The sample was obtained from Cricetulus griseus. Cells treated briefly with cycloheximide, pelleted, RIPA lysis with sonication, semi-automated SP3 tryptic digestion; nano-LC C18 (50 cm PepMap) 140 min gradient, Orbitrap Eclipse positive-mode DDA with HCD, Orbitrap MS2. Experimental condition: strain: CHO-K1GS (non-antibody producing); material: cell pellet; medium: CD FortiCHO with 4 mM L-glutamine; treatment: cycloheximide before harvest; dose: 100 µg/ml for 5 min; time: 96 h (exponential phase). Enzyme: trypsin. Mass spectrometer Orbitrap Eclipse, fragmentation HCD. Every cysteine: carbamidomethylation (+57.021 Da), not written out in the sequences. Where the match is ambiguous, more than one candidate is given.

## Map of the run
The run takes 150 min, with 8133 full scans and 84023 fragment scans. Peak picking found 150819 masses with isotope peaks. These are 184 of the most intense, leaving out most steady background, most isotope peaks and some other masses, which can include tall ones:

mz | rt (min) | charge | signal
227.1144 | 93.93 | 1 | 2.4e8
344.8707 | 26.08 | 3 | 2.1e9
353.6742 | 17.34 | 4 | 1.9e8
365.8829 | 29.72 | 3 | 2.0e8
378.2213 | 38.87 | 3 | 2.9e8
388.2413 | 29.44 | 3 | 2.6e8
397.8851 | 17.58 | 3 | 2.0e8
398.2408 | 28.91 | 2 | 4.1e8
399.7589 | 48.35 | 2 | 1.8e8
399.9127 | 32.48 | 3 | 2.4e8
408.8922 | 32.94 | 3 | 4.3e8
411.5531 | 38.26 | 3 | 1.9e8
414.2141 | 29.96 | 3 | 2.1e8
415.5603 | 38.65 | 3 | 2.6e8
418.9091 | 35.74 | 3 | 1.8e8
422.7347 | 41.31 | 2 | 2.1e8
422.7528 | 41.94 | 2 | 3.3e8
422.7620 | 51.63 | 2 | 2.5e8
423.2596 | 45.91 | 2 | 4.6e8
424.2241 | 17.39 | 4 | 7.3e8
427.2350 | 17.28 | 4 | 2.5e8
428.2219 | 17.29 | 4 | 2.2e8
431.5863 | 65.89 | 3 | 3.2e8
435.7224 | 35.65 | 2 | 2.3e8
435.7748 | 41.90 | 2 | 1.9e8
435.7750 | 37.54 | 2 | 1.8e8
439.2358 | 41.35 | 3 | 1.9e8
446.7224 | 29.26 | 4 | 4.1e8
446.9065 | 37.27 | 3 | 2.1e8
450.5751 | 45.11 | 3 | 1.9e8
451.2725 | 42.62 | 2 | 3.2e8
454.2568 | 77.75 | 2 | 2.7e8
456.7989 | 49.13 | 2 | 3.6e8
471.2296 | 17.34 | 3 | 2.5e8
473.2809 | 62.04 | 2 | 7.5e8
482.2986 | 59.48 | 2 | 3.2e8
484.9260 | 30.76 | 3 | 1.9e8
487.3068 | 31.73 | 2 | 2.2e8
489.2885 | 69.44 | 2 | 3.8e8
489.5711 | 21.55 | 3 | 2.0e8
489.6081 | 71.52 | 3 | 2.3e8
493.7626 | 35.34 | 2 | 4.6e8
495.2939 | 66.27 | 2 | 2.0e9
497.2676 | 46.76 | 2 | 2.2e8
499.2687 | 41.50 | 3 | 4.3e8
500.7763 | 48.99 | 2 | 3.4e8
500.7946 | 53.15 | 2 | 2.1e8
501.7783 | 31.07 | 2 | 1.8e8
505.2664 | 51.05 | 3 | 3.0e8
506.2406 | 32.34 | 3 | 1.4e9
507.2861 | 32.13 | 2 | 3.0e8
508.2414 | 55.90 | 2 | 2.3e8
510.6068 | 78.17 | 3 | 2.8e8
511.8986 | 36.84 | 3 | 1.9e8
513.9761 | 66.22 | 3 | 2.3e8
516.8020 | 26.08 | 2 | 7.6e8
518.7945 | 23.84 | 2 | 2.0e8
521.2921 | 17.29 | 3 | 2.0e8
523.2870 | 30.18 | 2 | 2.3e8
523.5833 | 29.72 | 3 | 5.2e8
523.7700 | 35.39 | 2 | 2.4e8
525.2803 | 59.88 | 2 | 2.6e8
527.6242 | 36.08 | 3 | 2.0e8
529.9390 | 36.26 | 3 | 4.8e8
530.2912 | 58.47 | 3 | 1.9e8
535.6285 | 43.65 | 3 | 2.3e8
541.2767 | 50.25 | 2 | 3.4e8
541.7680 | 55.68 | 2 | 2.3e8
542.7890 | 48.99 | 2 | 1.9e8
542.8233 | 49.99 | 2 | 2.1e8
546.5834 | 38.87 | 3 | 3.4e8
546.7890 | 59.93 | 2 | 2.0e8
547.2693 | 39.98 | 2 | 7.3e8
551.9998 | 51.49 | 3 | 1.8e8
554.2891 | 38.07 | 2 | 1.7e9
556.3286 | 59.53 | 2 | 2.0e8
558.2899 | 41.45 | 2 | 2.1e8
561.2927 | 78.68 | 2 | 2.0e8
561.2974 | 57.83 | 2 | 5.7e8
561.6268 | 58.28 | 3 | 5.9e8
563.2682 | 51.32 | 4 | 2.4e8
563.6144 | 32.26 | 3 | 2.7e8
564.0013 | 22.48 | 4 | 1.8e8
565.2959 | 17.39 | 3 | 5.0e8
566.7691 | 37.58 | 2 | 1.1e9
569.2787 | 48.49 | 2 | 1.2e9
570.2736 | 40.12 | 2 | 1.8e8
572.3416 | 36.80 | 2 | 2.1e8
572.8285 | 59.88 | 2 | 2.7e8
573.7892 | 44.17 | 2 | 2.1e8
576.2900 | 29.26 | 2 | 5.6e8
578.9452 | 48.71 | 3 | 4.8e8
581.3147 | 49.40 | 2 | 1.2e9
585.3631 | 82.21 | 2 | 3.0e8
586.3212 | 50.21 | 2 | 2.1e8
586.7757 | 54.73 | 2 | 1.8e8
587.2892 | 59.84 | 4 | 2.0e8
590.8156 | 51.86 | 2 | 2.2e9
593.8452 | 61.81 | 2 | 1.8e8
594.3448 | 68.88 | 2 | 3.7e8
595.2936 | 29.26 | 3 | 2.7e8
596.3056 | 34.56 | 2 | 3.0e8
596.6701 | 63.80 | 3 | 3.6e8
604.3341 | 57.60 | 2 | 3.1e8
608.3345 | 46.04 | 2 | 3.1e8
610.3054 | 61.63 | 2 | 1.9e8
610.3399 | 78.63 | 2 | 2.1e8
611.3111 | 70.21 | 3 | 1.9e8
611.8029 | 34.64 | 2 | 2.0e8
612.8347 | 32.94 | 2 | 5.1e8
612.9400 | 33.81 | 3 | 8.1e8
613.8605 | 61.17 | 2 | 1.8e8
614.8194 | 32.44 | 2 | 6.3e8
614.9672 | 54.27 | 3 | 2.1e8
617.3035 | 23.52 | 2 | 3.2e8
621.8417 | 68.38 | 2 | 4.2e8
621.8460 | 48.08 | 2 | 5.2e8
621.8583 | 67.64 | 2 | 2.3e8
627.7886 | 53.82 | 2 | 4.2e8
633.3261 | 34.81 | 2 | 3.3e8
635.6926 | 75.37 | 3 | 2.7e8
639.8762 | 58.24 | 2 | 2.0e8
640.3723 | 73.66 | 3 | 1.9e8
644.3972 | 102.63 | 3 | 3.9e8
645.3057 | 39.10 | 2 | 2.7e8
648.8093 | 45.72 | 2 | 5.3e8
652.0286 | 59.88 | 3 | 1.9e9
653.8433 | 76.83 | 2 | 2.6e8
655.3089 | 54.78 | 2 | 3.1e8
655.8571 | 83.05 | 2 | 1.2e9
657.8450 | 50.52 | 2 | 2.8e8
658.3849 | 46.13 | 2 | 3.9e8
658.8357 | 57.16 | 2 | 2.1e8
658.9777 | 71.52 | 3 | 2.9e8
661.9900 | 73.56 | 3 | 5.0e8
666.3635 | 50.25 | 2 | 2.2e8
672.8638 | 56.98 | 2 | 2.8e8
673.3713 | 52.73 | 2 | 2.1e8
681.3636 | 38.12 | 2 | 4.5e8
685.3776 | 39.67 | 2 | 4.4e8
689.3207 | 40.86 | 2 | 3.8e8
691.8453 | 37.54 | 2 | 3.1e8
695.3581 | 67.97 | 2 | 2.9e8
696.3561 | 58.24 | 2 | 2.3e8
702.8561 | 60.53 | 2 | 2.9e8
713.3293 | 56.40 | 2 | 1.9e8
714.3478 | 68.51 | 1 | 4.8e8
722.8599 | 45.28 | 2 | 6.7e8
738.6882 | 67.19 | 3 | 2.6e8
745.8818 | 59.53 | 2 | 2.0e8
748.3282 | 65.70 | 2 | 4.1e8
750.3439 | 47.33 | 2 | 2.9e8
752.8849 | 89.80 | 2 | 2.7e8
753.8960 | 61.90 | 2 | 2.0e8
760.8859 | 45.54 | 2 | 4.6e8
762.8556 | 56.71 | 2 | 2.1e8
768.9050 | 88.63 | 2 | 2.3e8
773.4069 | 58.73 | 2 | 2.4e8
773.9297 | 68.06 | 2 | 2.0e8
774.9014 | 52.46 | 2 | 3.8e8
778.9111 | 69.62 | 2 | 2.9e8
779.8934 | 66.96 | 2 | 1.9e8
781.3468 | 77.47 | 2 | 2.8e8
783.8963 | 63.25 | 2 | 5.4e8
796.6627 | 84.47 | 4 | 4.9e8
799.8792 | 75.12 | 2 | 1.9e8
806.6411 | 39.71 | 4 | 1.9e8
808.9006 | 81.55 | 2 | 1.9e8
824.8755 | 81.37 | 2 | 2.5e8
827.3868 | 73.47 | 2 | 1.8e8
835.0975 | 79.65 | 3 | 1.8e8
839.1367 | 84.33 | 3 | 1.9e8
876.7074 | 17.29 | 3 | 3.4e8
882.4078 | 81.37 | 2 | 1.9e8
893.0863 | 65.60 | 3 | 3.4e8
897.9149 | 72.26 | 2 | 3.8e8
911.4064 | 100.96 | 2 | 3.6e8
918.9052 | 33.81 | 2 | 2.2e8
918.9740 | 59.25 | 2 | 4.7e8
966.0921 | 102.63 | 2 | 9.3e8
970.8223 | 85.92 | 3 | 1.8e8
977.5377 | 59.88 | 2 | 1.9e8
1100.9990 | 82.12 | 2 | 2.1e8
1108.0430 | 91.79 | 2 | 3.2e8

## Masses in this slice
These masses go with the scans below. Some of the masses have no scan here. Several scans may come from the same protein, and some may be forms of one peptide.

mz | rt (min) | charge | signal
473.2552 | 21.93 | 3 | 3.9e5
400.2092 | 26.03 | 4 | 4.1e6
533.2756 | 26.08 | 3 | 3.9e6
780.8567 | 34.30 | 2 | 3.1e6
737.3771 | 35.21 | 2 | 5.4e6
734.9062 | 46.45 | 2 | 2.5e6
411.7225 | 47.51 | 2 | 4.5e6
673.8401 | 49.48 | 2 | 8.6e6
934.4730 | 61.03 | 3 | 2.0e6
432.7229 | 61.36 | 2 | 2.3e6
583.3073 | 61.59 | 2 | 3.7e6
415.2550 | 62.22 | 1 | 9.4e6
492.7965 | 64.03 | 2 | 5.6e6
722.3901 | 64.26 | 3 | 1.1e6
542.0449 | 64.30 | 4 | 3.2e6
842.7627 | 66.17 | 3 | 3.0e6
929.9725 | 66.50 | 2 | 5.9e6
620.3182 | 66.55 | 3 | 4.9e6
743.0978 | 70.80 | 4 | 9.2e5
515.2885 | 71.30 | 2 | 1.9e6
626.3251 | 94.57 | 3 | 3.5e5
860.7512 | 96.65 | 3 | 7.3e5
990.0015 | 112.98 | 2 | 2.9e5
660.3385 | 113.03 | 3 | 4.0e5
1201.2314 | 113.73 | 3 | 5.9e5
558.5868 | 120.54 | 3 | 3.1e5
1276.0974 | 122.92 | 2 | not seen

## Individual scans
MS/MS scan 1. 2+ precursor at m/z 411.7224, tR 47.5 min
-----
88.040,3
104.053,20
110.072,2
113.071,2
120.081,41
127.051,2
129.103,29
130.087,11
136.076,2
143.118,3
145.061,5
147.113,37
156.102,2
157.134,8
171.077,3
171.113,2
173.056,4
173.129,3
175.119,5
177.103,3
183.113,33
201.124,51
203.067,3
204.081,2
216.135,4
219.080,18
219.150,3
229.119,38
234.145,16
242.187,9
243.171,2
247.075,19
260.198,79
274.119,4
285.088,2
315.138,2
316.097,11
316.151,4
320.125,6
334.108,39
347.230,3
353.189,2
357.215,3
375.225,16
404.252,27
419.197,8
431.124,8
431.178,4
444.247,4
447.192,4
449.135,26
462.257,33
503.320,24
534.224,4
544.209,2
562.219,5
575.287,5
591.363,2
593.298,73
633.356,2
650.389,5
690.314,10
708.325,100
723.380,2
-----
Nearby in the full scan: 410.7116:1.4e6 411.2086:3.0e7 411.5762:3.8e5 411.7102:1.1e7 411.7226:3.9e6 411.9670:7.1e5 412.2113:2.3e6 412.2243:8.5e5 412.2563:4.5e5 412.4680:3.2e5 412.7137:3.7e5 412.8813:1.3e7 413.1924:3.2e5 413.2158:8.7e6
Peak labels: y1 = 147.113, y2 = 234.145, y3 = 347.230, y4 = 404.252, y5 = 503.320, y6 = 650.389, b2 = 173.056, b3 = 320.125, b4 = 419.197, y1-H2O = 129.103, y1-NH3 = 130.087, y2-H2O = 216.135, y6-NH3 = 633.356, a1 = 88.040, a2 = 145.061, internal VGLS = 357.215, imm. F = 120.081
Candidate sequences:
- DGFVGLSK 99%
Another precursor seems to contribute: LDMSDLK [z=2] - b2 = 229.119, y2 = 260.198, y3 = 375.225, b4 = 447.192, y4 = 462.257, b5 = 562.219, y5 = 593.298, y6 = 708.325

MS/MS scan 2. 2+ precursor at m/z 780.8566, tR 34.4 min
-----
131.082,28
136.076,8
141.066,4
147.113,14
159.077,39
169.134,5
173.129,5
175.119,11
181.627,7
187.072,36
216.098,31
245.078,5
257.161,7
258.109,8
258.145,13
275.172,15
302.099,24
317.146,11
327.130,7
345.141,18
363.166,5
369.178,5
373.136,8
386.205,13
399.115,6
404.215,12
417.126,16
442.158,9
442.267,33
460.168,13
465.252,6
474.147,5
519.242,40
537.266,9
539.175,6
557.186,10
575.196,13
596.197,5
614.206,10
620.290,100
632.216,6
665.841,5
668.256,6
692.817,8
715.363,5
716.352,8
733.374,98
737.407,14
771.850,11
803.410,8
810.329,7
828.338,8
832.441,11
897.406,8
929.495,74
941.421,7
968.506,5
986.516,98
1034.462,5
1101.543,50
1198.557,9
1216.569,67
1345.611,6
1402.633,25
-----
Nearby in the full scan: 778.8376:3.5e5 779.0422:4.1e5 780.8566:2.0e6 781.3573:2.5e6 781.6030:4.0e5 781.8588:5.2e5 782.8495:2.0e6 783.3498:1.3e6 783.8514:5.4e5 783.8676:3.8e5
Peak labels: y1 = 147.113, y2 = 275.172, y3 = 404.215, y4 = 519.242, y5 = 620.290, y6 = 733.374, y7 = 832.441, y8 = 929.495, y8(2+) = 465.252, y9 = 986.516, y10 = 1101.543, y11 = 1216.569, y12 = 1345.611, y13 = 1402.633, b2 = 159.077, b3 = 216.098, b4 = 345.141, b5 = 460.168, b6 = 575.196, b7 = 632.216, b9 = 828.338, b10 = 941.421, y2-H2O = 257.161, y2-NH3 = 258.145, y3-H2O = 386.205, y6-H2O = 715.363, y6-NH3 = 716.352, y9-H2O = 968.506, y11-H2O = 1198.557, y13-H2O(2+) = 692.817, b2-H2O = 141.066, b4-H2O = 327.130, b5-H2O = 442.158, b6-H2O = 557.186, b7-H2O = 614.206, b9-H2O = 810.329, a2 = 131.082, a4 = 317.146, precursor-H2O(2+) = 771.850, internal GE = 187.072, internal ED = 245.078, internal EQ = 258.109, internal GED = 302.099, internal DGPV = 369.178, internal DEQ = 373.136, internal GEDD = 417.126
Candidate sequences:
- SAGEDDGPVLTDEQK 99%

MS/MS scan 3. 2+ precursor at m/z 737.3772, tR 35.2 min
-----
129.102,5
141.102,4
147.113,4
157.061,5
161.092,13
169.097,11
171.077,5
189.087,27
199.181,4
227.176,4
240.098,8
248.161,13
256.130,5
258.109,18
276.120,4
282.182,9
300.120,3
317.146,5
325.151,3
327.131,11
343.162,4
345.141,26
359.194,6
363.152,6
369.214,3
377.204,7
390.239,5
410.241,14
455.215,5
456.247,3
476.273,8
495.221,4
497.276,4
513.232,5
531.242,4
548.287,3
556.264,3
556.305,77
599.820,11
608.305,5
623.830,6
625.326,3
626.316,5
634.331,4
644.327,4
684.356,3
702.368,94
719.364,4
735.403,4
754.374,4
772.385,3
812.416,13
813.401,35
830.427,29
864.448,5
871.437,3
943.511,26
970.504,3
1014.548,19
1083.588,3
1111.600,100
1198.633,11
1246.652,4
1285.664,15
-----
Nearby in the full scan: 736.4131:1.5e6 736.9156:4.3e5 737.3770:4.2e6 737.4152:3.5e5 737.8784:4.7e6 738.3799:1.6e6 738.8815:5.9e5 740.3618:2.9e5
Peak labels: y1 = 147.113, y2 = 248.161, y3 = 377.204, y4 = 476.273, y6 = 702.368, y7 = 830.427, y8 = 943.511, y9 = 1014.548, y10 = 1111.600, y10(2+) = 556.305, y11 = 1198.633, y11(2+) = 599.820, y12 = 1285.664, b2 = 189.087, b3 = 276.120, b4 = 363.152, b6 = 531.242, b7 = 644.327, b8 = 772.385, y1-H2O = 129.102, y3-H2O = 359.194, y6-H2O = 684.356, y7-H2O = 812.416, y7-NH3 = 813.401, y12-H2O(2+) = 634.331, b2-H2O = 171.077, b3-H2O = 258.109, b4-H2O = 345.141, b6-H2O = 513.232, b7-H2O = 626.316, b8-H2O = 754.374, a2 = 161.092, internal PA-CO = 141.102, internal PA = 169.097, internal SPA = 256.130, internal PAI = 282.182, internal SSPA = 343.162, internal SPAI = 369.214, internal PAIQ = 410.241, internal PEVE = 455.215, internal PEVET = 556.264
Candidate sequences:
- TSSSPAIQPEVETK 99%

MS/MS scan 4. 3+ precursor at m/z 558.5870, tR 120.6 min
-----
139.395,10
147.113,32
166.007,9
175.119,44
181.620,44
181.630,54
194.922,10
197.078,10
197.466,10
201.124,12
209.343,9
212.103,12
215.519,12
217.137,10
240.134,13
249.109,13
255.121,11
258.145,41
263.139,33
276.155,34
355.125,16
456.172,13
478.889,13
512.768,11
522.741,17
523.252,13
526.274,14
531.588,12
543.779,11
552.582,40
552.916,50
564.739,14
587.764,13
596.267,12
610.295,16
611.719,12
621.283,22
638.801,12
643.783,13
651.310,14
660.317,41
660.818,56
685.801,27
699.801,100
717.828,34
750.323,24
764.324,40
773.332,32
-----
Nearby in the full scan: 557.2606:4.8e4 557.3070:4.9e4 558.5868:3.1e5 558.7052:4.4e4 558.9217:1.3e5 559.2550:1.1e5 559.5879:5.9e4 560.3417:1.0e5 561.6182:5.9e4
Peak labels: no ion series assigned
Candidate sequences: unassigned

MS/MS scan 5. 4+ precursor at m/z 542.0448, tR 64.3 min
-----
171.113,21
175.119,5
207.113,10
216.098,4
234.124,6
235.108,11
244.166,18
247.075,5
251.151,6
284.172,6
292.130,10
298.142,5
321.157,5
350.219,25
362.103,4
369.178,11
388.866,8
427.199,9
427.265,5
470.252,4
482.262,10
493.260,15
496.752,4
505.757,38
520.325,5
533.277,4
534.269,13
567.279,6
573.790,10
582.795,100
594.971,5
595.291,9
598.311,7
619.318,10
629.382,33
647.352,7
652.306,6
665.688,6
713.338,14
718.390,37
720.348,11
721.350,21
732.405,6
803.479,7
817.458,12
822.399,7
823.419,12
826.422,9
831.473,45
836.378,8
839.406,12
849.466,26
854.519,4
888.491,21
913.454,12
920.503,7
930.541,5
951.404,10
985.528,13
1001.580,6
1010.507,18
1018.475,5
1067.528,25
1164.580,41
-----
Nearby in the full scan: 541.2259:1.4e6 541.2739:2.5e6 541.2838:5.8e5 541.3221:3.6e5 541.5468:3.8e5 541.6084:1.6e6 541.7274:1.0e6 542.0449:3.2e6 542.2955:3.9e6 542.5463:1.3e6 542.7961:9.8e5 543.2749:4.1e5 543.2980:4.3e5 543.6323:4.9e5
Peak labels: y2 = 284.172, y3 = 470.252, y4 = 598.311, y5 = 713.338, y6 = 826.422, y7 = 913.454, y8 = 1010.507, y8(2+) = 505.757, y9 = 1067.528, y9(2+) = 534.269, y10 = 1164.580, y10(2+) = 582.795, y10(3+) = 388.866, y15(2+) = 823.419, y16(3+) = 594.971, y18(3+) = 665.688, b2 = 171.113, b5 = 520.325, b8 = 817.458, b9 = 888.491, b10 = 1001.580, y8-H2O(2+) = 496.752, y10-H2O(2+) = 573.790, internal LH = 251.151, internal PAE = 298.142, internal VLH = 350.219, internal PAEA = 369.178, internal PAEAL = 482.262, internal PGPSLD = 567.279
Candidate sequences:
- AVVLHPAEALPGPSLDQWHK 99%

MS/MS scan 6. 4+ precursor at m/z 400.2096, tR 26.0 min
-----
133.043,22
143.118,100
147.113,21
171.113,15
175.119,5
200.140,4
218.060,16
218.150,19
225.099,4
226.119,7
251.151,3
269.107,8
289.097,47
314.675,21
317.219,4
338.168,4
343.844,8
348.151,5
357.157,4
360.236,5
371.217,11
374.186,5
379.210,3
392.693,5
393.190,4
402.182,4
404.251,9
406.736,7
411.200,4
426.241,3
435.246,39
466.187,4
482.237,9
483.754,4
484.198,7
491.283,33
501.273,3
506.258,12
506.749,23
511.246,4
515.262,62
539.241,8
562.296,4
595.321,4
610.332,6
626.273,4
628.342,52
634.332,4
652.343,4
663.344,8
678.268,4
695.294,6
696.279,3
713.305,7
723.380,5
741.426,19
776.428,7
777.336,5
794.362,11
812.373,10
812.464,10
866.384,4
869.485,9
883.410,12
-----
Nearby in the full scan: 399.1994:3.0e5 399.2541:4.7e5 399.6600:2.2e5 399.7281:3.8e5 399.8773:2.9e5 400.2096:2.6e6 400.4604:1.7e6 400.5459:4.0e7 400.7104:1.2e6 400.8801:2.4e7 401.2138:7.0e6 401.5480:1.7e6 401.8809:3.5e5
Peak labels: y1 = 175.119, y3 = 360.236, y5 = 562.296, y6 = 663.344, y7 = 776.428, y9(2+) = 501.273, b2 = 269.107, b4 = 484.198, b4-H2O = 466.187
Candidate sequences:
- MHSQIPQITSDGKR 90%
Another precursor seems to contribute: GLCGAIHSSVAK [z=3] - y1 = 147.113, b2 = 171.113, y2 = 218.150, y3 = 317.219, y4 = 404.251, y5 = 491.283, y6 = 628.342, y7 = 741.426, y8 = 812.464, y9 = 869.485, b9 = 883.410

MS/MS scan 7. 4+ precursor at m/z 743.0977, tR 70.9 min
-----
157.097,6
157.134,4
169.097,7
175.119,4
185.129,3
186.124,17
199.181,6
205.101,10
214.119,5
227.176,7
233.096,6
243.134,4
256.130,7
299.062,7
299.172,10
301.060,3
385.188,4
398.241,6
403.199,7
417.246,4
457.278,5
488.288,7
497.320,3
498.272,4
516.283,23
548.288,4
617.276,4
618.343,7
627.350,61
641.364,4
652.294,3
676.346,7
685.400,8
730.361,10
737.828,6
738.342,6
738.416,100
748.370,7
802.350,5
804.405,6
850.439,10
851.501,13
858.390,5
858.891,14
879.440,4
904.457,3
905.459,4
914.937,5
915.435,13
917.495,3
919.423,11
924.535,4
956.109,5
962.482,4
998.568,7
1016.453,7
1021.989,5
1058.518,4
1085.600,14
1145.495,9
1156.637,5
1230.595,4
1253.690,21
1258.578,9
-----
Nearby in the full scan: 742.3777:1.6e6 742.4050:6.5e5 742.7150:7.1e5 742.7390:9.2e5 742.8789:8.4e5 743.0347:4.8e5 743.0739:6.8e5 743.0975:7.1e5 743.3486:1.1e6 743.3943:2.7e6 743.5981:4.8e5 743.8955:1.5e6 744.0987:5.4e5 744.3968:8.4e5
Peak labels: y1 = 175.119, y3 = 417.246, y4 = 548.288, y5 = 676.346, y6 = 804.405, y7 = 917.495, y14(2+) = 850.439, y18(2+) = 1058.518, y23(3+) = 919.423, b2 = 214.119, a2 = 186.124
Candidate sequences:
- NVCDEHVASEEPAEKEDLLQQMLER 90%
Another precursor seems to contribute: TMPASFLPPSPVNK [z=2] - b2 = 233.096, y4 = 457.278, y6 = 641.364, y7 = 738.416, b7 = 748.370, y8 = 851.501, y9 = 998.568, y10 = 1085.600, y11 = 1156.637, y12 = 1253.690

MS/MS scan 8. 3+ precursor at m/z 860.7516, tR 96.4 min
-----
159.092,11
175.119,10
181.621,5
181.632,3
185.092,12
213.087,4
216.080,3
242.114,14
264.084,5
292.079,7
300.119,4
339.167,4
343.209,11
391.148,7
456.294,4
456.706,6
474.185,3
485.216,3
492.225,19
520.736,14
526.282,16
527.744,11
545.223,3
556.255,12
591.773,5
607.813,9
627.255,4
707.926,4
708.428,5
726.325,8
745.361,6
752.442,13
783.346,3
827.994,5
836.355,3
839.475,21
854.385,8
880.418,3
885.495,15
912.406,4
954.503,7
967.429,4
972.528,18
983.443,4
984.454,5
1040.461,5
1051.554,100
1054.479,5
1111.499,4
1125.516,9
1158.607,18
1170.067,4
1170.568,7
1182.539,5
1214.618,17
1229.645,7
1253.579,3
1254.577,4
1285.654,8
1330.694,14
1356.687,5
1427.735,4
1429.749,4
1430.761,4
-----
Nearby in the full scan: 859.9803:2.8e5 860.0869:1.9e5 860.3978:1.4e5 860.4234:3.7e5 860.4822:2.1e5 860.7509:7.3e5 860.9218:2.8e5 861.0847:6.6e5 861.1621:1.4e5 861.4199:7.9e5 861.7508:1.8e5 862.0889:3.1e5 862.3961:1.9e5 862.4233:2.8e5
Peak labels: y1 = 175.119, y3 = 343.209, y4 = 456.294, y7 = 752.442, y8 = 839.475, y9 = 954.503, y10 = 1051.554, y10(2+) = 526.282, y11 = 1214.618, y11(2+) = 607.813, y12 = 1285.654, y13 = 1356.687, y14 = 1427.735, y23(2+) = 1170.067, b2 = 185.092, b3 = 242.114, b4 = 339.167, b11 = 967.429, internal PD = 213.087, internal PDS = 300.119, imm. W = 159.092, y23(2+) M+1 = 1170.568
Candidate sequences:
- [+42.0106]-AAGPPCSGAGVWAAAYPDSPAQLPAR 99%

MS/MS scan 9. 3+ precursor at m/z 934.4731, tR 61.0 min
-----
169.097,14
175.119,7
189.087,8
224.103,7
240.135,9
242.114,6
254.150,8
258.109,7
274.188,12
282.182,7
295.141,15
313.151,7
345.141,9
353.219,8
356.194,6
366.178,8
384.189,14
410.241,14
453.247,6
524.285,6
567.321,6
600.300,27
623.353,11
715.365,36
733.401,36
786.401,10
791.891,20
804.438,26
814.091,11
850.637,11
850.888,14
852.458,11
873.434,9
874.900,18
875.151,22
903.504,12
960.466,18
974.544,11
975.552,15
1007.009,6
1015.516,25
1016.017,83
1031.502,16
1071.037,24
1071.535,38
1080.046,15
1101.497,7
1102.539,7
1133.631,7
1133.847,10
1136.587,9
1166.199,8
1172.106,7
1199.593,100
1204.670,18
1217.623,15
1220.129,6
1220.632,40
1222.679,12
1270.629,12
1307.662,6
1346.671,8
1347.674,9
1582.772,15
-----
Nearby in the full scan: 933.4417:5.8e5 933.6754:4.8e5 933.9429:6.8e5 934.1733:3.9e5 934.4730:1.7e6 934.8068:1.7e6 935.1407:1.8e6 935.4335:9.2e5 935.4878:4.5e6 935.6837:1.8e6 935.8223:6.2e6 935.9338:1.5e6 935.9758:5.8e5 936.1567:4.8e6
Peak labels: y1 = 175.119, y6 = 733.401, y7 = 804.438, y8 = 903.504, y9 = 974.544, y11 = 1217.623, y12 = 1346.671, y18(2+) = 1015.516, y22(2+) = 1220.129, b2 = 189.087, y18-NH3(2+) = 1007.009, y19-NH3(2+) = 1071.037, b3-H2O = 258.109, b4-H2O = 345.141, internal PAI = 282.182, internal PAIQ = 410.241, y19-NH3(2+) M+1 = 1071.535, y12 M+1 = 1347.674
Candidate sequences:
- TSSSPAIQPEVETKENEAVAPVFTNR 90%

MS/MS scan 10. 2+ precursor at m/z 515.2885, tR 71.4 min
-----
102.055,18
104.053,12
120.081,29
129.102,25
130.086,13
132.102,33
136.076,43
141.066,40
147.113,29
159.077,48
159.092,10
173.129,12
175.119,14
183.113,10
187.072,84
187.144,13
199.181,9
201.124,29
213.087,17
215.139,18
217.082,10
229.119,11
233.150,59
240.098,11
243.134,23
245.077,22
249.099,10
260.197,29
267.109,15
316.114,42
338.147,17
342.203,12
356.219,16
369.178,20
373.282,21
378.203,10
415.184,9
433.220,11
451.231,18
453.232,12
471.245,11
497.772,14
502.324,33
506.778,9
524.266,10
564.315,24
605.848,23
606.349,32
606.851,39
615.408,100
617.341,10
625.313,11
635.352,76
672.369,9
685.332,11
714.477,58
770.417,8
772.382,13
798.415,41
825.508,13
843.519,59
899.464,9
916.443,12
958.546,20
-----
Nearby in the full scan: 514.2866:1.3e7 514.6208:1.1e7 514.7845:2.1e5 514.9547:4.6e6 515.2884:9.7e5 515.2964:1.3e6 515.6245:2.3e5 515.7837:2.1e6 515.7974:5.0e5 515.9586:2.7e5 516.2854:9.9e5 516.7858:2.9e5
Peak labels: y1 = 147.113, y5 = 617.341, y7 = 843.519, y8 = 958.546, b2 = 187.072, y1-H2O = 129.102, y1-NH3 = 130.086, y7-H2O = 825.508, a2 = 159.077, precursor-NH3(2+) = 506.778, imm. E = 102.055
Candidate sequences:
- ADIIARENK 40%

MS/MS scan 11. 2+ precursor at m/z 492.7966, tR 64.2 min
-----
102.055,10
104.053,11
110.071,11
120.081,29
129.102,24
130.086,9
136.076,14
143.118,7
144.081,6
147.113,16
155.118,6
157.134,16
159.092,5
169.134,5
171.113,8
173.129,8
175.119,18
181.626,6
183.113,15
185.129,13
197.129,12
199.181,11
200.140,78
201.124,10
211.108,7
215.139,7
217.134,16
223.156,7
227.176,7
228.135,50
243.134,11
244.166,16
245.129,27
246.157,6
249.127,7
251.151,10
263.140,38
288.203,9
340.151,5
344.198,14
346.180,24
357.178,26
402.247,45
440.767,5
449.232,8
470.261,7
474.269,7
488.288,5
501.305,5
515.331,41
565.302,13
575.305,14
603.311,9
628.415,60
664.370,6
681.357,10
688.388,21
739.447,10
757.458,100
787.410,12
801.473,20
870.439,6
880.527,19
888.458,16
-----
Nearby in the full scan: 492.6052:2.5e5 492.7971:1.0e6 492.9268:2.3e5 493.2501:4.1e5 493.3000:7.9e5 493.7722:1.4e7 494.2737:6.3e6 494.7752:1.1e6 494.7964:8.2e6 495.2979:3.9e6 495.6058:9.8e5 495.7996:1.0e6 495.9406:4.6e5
Peak labels: y1 = 175.119, y2 = 246.157, y4 = 402.247, y5 = 515.331, y6 = 628.415, y7 = 757.458, b2 = 228.135, b3 = 357.178, b4 = 470.261, b2-NH3 = 211.108, b3-NH3 = 340.151, a2 = 200.140, internal LG-CO = 143.118, internal LG = 171.113, internal LL-CO = 199.181, internal LE-CO = 215.139, internal LL = 227.176, internal LE = 243.134, imm. E = 102.055
Candidate sequences:
- NLELLGVAR 99%

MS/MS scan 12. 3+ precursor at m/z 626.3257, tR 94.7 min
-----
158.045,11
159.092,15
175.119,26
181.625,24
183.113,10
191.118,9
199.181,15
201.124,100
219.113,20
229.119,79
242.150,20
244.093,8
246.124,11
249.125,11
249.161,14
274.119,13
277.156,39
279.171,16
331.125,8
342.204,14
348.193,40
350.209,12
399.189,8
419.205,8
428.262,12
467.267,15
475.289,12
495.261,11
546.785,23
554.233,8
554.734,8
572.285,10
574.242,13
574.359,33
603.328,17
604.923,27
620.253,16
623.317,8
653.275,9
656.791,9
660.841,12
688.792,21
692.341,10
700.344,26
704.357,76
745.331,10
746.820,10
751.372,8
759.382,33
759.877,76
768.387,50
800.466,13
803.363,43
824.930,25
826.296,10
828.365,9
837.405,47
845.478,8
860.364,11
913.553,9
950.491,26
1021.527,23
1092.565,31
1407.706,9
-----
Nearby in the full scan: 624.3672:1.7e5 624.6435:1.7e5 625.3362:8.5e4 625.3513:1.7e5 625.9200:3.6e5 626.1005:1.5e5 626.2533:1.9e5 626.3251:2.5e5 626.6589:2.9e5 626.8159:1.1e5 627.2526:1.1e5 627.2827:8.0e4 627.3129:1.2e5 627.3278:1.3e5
Peak labels: y1 = 175.119, y4 = 572.285, y5 = 700.344, y6 = 837.405, y6(2+) = 419.205, y7 = 950.491, y8 = 1021.527, y9 = 1092.565, y9(2+) = 546.785, y10(2+) = 603.328, y11(2+) = 660.841, y12 = 1407.706, y12(2+) = 704.357, y13(2+) = 768.387, y14(2+) = 824.930, b2 = 229.119, b3 = 342.204, y13-H2O(2+) = 759.382, y13-NH3(2+) = 759.877, a2 = 201.124, internal IQ = 242.150, internal QSD = 331.125
Candidate sequences:
- DLIQSDIAALHQFYSR 99%

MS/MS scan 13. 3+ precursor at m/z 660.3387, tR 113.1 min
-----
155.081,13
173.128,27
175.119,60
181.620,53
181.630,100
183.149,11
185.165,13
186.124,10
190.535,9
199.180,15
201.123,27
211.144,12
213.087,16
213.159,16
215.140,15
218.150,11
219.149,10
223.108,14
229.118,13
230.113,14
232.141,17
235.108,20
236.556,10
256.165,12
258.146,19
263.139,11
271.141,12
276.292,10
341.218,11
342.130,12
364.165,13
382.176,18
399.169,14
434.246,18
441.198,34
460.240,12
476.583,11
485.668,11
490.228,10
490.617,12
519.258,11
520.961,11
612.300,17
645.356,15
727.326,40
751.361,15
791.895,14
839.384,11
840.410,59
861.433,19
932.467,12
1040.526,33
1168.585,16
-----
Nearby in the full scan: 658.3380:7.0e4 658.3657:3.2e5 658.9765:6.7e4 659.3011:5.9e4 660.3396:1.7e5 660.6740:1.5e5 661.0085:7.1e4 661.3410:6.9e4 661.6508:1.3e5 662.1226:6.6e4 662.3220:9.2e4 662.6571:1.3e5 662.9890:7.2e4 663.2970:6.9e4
Peak labels: y5 = 612.300, y6 = 727.326, y6(2+) = 364.165, y7 = 840.410, y9 = 1040.526, y10 = 1168.585, y15(2+) = 861.433, b3 = 258.146, internal VLQ = 341.218, internal PDE = 342.130, internal PDEV = 441.198
Candidate sequences:
- SGIPDEVLQSILDQYSSK 90%

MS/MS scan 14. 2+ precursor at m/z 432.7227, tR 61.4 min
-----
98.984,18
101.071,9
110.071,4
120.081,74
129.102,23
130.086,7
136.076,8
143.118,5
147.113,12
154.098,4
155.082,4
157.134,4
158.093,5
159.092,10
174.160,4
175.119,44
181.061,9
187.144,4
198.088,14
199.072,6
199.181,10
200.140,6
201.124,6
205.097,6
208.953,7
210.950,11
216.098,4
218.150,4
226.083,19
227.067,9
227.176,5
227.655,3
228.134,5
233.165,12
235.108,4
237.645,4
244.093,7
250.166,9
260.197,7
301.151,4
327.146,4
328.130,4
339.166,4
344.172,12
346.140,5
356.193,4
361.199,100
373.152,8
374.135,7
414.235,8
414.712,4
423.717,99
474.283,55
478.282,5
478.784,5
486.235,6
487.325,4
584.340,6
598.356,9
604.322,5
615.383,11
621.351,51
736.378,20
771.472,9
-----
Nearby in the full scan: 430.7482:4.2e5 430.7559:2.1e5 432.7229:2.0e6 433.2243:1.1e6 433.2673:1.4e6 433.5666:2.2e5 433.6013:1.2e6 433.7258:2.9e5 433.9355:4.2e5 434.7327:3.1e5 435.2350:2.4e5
Peak labels: no ion series assigned
Candidate sequences: unidentified
Seems to contain ions of: GKDLIGVQNLLK [z=3] - y1 = 147.113, y2 = 260.197, b3 = 301.151, b4 = 414.235, y4 = 487.325, b6 = 584.340, y5 = 615.383, y7 = 771.472

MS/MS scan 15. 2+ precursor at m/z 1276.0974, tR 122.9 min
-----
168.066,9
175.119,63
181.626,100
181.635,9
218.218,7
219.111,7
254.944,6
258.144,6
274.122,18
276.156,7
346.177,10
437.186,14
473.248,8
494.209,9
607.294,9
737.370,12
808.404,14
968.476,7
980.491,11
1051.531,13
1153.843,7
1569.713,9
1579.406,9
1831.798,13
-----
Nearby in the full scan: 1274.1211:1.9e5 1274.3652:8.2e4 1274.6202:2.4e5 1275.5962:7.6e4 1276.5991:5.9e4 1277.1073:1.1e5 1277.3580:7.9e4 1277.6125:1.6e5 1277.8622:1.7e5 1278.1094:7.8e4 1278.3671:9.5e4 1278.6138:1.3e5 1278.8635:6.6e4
Peak labels: no ion series assigned
Candidate sequences: no peptide assigned

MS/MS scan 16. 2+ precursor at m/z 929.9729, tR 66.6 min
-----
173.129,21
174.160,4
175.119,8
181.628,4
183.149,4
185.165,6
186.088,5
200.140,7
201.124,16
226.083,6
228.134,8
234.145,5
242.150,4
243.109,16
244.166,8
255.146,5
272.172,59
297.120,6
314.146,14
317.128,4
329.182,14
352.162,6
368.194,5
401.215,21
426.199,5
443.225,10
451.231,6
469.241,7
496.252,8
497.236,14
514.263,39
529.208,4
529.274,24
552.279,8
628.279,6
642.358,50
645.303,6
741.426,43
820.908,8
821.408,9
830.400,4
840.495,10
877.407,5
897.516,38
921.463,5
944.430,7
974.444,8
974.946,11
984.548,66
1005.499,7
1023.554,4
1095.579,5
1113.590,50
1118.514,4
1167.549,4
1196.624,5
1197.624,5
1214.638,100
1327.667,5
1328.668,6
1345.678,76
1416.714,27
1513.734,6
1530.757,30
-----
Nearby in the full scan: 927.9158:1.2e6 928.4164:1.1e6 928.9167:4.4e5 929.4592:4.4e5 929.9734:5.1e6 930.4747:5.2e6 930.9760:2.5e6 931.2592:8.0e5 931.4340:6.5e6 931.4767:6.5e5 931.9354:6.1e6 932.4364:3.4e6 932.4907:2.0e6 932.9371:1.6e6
Peak labels: y1 = 175.119, y2 = 272.172, y3 = 401.215, y4 = 529.274, y5 = 642.358, y6 = 741.426, y7 = 840.495, y8 = 897.516, y9 = 984.548, y10 = 1113.590, y11 = 1214.638, y12 = 1345.678, y13 = 1416.714, y14 = 1530.757, b2 = 201.124, b3 = 329.182, b4 = 443.225, b5 = 514.263, b6 = 645.303, b11 = 1118.514, y2-NH3 = 255.146, y10-H2O = 1095.579, y11-H2O = 1196.624, y12-H2O = 1327.667, y14-NH3 = 1513.734, y15-H2O(2+) = 820.908, b4-NH3 = 426.199, b5-H2O = 496.252, b5-NH3 = 497.236, b6-NH3 = 628.279, a2 = 173.129, precursor-NH3(2+) = 921.463, internal NA = 186.088, internal LQ = 242.150, internal QN = 243.109, internal QNA = 314.146, internal NAM = 317.128, y15-H2O(2+) M+1 = 821.408, y11-H2O M+1 = 1197.624, y12-H2O M+1 = 1328.668
Candidate sequences:
- SLQNAMTESGVVLQEPR 99%

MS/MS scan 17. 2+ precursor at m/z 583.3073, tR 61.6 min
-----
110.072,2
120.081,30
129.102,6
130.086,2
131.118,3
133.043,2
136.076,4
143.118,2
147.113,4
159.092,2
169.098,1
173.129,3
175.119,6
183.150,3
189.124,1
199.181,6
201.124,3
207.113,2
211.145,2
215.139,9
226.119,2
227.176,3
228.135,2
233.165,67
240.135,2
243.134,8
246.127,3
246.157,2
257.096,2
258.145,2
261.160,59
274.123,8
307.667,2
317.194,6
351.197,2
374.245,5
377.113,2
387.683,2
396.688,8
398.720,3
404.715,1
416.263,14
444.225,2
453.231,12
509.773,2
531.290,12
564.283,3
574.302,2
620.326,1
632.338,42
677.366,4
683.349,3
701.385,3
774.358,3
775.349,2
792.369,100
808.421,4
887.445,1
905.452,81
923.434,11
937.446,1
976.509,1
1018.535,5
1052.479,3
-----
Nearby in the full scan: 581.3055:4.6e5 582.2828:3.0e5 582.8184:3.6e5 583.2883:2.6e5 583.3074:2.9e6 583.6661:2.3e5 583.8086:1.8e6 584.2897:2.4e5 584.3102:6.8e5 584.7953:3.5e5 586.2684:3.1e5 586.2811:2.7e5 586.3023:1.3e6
Peak labels: y1 = 175.119, y2 = 246.157, y3 = 317.194, y4 = 416.263, y5 = 531.290, y6 = 632.338, y7 = 792.369, y7(2+) = 396.688, y8 = 905.452, y8(2+) = 453.231, y9 = 1018.535, y9(2+) = 509.773, b2 = 261.160, b3 = 374.245, y6-H2O(2+) = 307.667, y7-H2O = 774.358, y7-NH3 = 775.349, y7-H2O(2+) = 387.683, y8-H2O = 887.445, y8-H2O(2+) = 444.225, a2 = 233.165, precursor-H2O(2+) = 574.302, internal LI-CO = 199.181, internal LI = 227.176, internal IC-CO = 246.127, internal IC = 274.123, internal CTD = 377.113, imm. F = 120.081, imm. C(cam) = 133.043
Candidate sequences:
- FLICTDVAAR 99%

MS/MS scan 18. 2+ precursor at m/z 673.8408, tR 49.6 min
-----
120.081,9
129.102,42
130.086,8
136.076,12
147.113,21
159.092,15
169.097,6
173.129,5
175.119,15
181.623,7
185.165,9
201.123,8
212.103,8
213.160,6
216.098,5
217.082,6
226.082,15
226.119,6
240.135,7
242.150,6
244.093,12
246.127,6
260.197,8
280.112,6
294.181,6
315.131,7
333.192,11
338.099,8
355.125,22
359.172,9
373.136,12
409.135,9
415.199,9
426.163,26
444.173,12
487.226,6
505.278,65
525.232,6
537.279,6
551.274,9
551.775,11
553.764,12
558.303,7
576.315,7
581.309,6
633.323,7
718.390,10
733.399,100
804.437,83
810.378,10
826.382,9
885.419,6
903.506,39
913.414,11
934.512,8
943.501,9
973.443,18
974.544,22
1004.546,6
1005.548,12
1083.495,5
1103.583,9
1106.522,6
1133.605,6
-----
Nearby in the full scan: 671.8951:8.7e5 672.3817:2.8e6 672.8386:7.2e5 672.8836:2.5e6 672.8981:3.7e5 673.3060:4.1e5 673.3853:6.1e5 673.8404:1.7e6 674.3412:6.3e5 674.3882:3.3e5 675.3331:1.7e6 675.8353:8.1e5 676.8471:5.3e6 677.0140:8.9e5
Against scan 9, the neutral mass is about 1454.73 Da lighter. The peaks in common include scan 9's y1, y6, y7, y8 and y9.
Peak labels: y1 = 175.119, y4 = 537.279, y6 = 733.399, y7 = 804.437, y8 = 903.506, y9 = 974.544, y10 = 1103.583, b2 = 244.093, b3 = 373.136, b4 = 444.173, b2-H2O = 226.082, b3-H2O = 355.125, b4-H2O = 426.163, b5-H2O = 525.232, a2 = 216.098, internal AP = 169.097, internal AVA = 242.150, internal NEA = 315.131, imm. F = 120.081
Candidate sequences:
- ENEAVAPVFTNR 99%

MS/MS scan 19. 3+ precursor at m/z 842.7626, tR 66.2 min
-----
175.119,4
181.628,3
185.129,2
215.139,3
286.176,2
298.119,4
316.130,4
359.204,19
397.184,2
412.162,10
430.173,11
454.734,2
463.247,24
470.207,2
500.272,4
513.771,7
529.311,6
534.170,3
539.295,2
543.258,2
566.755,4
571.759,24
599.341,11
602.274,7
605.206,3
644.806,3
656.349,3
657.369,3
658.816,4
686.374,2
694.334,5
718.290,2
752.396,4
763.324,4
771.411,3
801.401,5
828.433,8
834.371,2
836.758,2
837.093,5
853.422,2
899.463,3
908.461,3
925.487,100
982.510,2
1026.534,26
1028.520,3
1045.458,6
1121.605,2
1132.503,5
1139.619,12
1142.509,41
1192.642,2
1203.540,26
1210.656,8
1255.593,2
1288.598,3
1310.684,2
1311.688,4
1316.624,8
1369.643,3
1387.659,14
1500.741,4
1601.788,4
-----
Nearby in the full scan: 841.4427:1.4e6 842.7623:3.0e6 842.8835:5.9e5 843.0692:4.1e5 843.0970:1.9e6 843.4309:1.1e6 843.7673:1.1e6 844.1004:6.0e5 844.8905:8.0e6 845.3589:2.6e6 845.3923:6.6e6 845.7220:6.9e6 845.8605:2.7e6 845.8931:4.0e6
Peak labels: y1 = 175.119, y3 = 359.204, y5 = 529.311, y6 = 657.369, y7 = 771.411, y8 = 828.433, y9 = 925.487, y9(2+) = 463.247, y10 = 1026.534, y10(2+) = 513.771, y11 = 1139.619, y12 = 1210.656, b4 = 500.272, b5 = 599.341, b6 = 686.374, b10 = 1132.503, b10(2+) = 566.755, b11 = 1203.540, b11(2+) = 602.274, b12 = 1316.624, b12(2+) = 658.816, b13 = 1387.659, b13(2+) = 694.334, b14 = 1500.741, b15 = 1601.788, b15(2+) = 801.401, y9-NH3 = 908.461, y9-NH3(2+) = 454.734, y11-H2O = 1121.605, y12-H2O = 1192.642, b13-H2O = 1369.643, precursor-H2O(3+) = 836.758, precursor-NH3(3+) = 837.093, internal AL = 185.129, internal LT = 215.139, internal ALT = 286.176, internal PGNQ = 397.184
Candidate sequences:
- KEELVSSEDDALALTPGNQGLPSR 99%

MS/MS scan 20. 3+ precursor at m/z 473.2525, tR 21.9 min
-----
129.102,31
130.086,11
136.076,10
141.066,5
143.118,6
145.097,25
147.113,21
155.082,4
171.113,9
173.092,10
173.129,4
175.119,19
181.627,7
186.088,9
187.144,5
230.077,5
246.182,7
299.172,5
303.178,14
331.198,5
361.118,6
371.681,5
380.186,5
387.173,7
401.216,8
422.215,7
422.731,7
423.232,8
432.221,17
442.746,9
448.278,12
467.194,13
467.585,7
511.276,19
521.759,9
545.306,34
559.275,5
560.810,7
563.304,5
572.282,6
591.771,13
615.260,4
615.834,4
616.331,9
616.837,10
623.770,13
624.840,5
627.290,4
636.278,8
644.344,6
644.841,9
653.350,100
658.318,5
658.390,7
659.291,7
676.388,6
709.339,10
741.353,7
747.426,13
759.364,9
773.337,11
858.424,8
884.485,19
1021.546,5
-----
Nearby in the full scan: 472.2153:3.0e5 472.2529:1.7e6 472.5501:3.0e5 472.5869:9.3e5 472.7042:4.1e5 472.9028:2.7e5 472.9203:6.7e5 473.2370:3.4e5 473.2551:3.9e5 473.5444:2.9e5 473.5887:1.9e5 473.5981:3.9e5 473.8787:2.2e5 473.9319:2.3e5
Peak labels: y1 = 175.119, y2 = 303.178, y3 = 432.221, y4 = 545.306, y5 = 658.390, b5 = 658.318, b6 = 759.364, b6(2+) = 380.186, b6-H2O = 741.353
Candidate sequences:
- KREDETILEQR with an M+1 precursor 90%

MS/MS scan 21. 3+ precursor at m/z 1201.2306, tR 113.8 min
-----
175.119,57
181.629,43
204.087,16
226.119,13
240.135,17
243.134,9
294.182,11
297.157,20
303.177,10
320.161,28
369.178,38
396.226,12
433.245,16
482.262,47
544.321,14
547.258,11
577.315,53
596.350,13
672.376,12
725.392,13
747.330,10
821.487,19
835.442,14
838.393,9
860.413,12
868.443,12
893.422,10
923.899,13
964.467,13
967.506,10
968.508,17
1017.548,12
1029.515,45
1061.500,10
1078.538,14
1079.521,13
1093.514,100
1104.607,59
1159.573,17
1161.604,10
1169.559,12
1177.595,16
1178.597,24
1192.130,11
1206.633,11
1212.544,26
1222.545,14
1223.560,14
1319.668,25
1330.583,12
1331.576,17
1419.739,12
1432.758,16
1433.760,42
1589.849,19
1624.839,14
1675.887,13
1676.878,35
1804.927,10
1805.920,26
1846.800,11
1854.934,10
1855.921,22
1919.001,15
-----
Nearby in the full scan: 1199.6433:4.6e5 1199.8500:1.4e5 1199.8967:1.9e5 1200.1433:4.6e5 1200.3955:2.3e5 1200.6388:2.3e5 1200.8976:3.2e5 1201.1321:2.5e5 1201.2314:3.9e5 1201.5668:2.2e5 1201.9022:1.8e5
Peak labels: no ion series assigned
Candidate sequences: unidentified
Seems to contain ions of: GVYIIGSSGFDSIPADLGVLYTR [z=2] - y1 = 175.119, b3 = 320.161, b4 = 433.245, y7 = 821.487, y10 = 1104.607, y13 = 1419.739, y18 = 1854.934

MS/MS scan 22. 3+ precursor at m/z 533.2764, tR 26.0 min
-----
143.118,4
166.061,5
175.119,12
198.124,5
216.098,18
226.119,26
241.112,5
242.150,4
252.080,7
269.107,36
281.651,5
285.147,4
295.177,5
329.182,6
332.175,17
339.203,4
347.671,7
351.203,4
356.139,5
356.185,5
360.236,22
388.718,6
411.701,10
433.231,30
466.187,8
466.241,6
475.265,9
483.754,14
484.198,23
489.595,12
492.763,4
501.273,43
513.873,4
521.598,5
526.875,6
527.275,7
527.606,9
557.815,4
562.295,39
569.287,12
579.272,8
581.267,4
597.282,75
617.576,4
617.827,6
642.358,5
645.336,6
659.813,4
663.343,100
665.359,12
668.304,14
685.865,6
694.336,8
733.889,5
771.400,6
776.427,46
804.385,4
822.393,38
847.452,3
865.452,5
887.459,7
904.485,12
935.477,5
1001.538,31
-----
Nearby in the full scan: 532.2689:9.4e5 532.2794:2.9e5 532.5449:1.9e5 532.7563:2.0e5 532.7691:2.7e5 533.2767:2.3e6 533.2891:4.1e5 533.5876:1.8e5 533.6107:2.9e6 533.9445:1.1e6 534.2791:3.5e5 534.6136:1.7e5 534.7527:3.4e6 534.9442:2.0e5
The same neutral mass as scan 6, at another charge and at about the same time. Recurring here: scan 6's b2, b4, y1, y3, y5, y6, y7 and y9(2+).
Peak labels: y1 = 175.119, y3 = 360.236, y4 = 475.265, y5 = 562.295, y5(2+) = 281.651, y6 = 663.343, y6(2+) = 332.175, y7 = 776.427, y7(2+) = 388.718, y8 = 904.485, y9 = 1001.538, y9(2+) = 501.273, y10(2+) = 557.815, y12(2+) = 665.359, y13(2+) = 733.889, y13(3+) = 489.595, b2 = 269.107, b3 = 356.139, b4 = 484.198, b5 = 597.282, b6 = 694.336, b6(2+) = 347.671, b7 = 822.393, b7(2+) = 411.701, b8 = 935.477, y6-H2O = 645.336, y8-NH3 = 887.459, y9-NH3(2+) = 492.763, b4-H2O = 466.187, b5-H2O = 579.272, b7-H2O = 804.385, a2 = 241.112, a5 = 569.287, precursor-H2O(3+) = 527.275, internal PQ-CO = 198.124, internal SQ = 216.098, internal PQ = 226.119, internal QI = 242.150, internal SQI = 329.182, internal QIP = 339.203, internal HSQI = 466.241, precursor-H2O(3+) M+1 = 527.606
Candidate sequences:
- MHSQIPQITSDGKR 99%

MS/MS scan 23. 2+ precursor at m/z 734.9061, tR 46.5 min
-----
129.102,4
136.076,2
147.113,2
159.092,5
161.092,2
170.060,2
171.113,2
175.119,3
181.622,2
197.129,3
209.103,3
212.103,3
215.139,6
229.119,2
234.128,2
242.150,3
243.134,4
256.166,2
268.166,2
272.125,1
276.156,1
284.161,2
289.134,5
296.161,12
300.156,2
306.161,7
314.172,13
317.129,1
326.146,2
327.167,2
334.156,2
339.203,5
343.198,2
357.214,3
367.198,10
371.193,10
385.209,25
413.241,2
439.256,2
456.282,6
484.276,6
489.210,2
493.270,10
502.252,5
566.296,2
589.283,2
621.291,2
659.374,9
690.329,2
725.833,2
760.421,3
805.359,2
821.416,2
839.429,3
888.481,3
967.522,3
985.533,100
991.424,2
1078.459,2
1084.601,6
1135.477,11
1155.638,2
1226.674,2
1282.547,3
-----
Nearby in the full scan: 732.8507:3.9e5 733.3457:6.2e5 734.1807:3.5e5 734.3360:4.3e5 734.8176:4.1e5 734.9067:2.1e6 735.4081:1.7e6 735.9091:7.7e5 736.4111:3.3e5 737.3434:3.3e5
Peak labels: y1 = 147.113, y7 = 659.374, y8 = 760.421, y10 = 888.481, y11 = 985.533, y11(2+) = 493.270, y12 = 1084.601, y13 = 1155.638, y14 = 1226.674, b2 = 243.134, b3 = 314.172, b4 = 385.209, b5 = 484.276, y1-H2O = 129.102, y11-H2O = 967.522, b3-H2O = 296.161, b4-H2O = 367.198, a2 = 215.139, a4 = 357.214, a5 = 456.282, internal AV = 171.113, internal VP = 197.129, internal AAV = 242.150, internal IAA = 256.166, internal AVP = 268.166, internal PGAT = 327.167, internal AAVP = 339.203
Candidate sequences:
- EIAAVPGATPAASSVK 99%
Another precursor seems to contribute: WFGSGEDTSPEEK [z=2] - y2 = 276.156, b2 = 334.156, y4 = 502.252, y5 = 589.283, y6 = 690.329, y7 = 805.359, y9 = 991.424, y10 = 1078.459, y11 = 1135.477, y12 = 1282.547

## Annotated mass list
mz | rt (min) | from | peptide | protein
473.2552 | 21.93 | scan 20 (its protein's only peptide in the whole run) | KREDETILEQR with an M+1 precursor | Zmym3 (rests on one peptide)
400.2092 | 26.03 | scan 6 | MHSQIPQITSDGKR | Ddx1
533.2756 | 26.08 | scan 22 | MHSQIPQITSDGKR | Ddx1
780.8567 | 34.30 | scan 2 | SAGEDDGPVLTDEQK | ADP-ribosylation factor-like protein 6-interacting protein 4 (A0A061I9H6)
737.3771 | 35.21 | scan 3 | TSSSPAIQPEVETK | Mrpl18
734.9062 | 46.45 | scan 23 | EIAAVPGATPAASSVK | Rnf40
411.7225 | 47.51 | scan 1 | DGFVGLSK | Ddx1
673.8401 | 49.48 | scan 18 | ENEAVAPVFTNR | Mrpl18
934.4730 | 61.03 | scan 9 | TSSSPAIQPEVETKENEAVAPVFTNR | Mrpl18
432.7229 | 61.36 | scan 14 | not assigned | -
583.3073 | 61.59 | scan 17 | FLICTDVAAR | Ddx1
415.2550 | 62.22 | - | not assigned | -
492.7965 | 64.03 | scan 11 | NLELLGVAR | Mrpl18
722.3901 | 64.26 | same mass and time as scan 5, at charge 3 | AVVLHPAEALPGPSLDQWHK | ADP-ribosylation factor-like protein 6-interacting protein 4 (A0A061I9H6)
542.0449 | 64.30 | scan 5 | AVVLHPAEALPGPSLDQWHK | ADP-ribosylation factor-like protein 6-interacting protein 4 (A0A061I9H6)
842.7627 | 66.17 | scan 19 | KEELVSSEDDALALTPGNQGLPSR | Rnf40
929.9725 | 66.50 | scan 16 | SLQNAMTESGVVLQEPR | Mrpl18
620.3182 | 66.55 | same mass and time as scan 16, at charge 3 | SLQNAMTESGVVLQEPR | Mrpl18
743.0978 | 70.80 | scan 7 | NVCDEHVASEEPAEKEDLLQQMLER | Chloride channel protein (A0A061II75)
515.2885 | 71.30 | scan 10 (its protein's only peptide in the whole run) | ADIIARENK (only a guess) | Ddx60, if the peptide is right (rests on one peptide)
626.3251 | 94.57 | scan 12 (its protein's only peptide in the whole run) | DLIQSDIAALHQFYSR | Smyd2 (rests on one peptide)
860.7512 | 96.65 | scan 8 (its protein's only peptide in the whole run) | [+42.0106]-AAGPPCSGAGVWAAAYPDSPAQLPAR | Transmembrane protein 42 (A0A8C2LIT2) (rests on one peptide)
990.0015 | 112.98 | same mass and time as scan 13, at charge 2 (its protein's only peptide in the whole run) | SGIPDEVLQSILDQYSSK | Znf281 (rests on one peptide)
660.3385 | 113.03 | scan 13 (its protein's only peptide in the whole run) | SGIPDEVLQSILDQYSSK | Znf281 (rests on one peptide)
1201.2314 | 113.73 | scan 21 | not assigned | -
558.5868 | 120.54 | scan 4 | not assigned | -
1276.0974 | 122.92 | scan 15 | not assigned | -

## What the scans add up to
- Scans 1, 6, 17 and 22: 3 peptides of ATP-dependent RNA helicase (Ddx1, A0A8C2M6G7). These scans cover residues 253-260, 387-400 and 568-577 of its 740 residues.
- Scans 2 and 5: 2 peptides of ADP-ribosylation factor-like protein 6-interacting protein 4 (H671_4g11593, A0A061I9H6). These scans cover residues 293-327 of its 429 residues.
- Scans 3, 9, 11, 16 and 18: 5 peptides of Large ribosomal subunit protein uL18m (Mrpl18, A0A8C2LUA0). These scans cover residues 26-51, 55-63 and 160-176 of its 180 residues.
- Scans 19 and 23: 2 peptides of E3 ubiquitin protein ligase (Rnf40, G3I9T8). These scans cover residues 563-602 of its 1001 residues.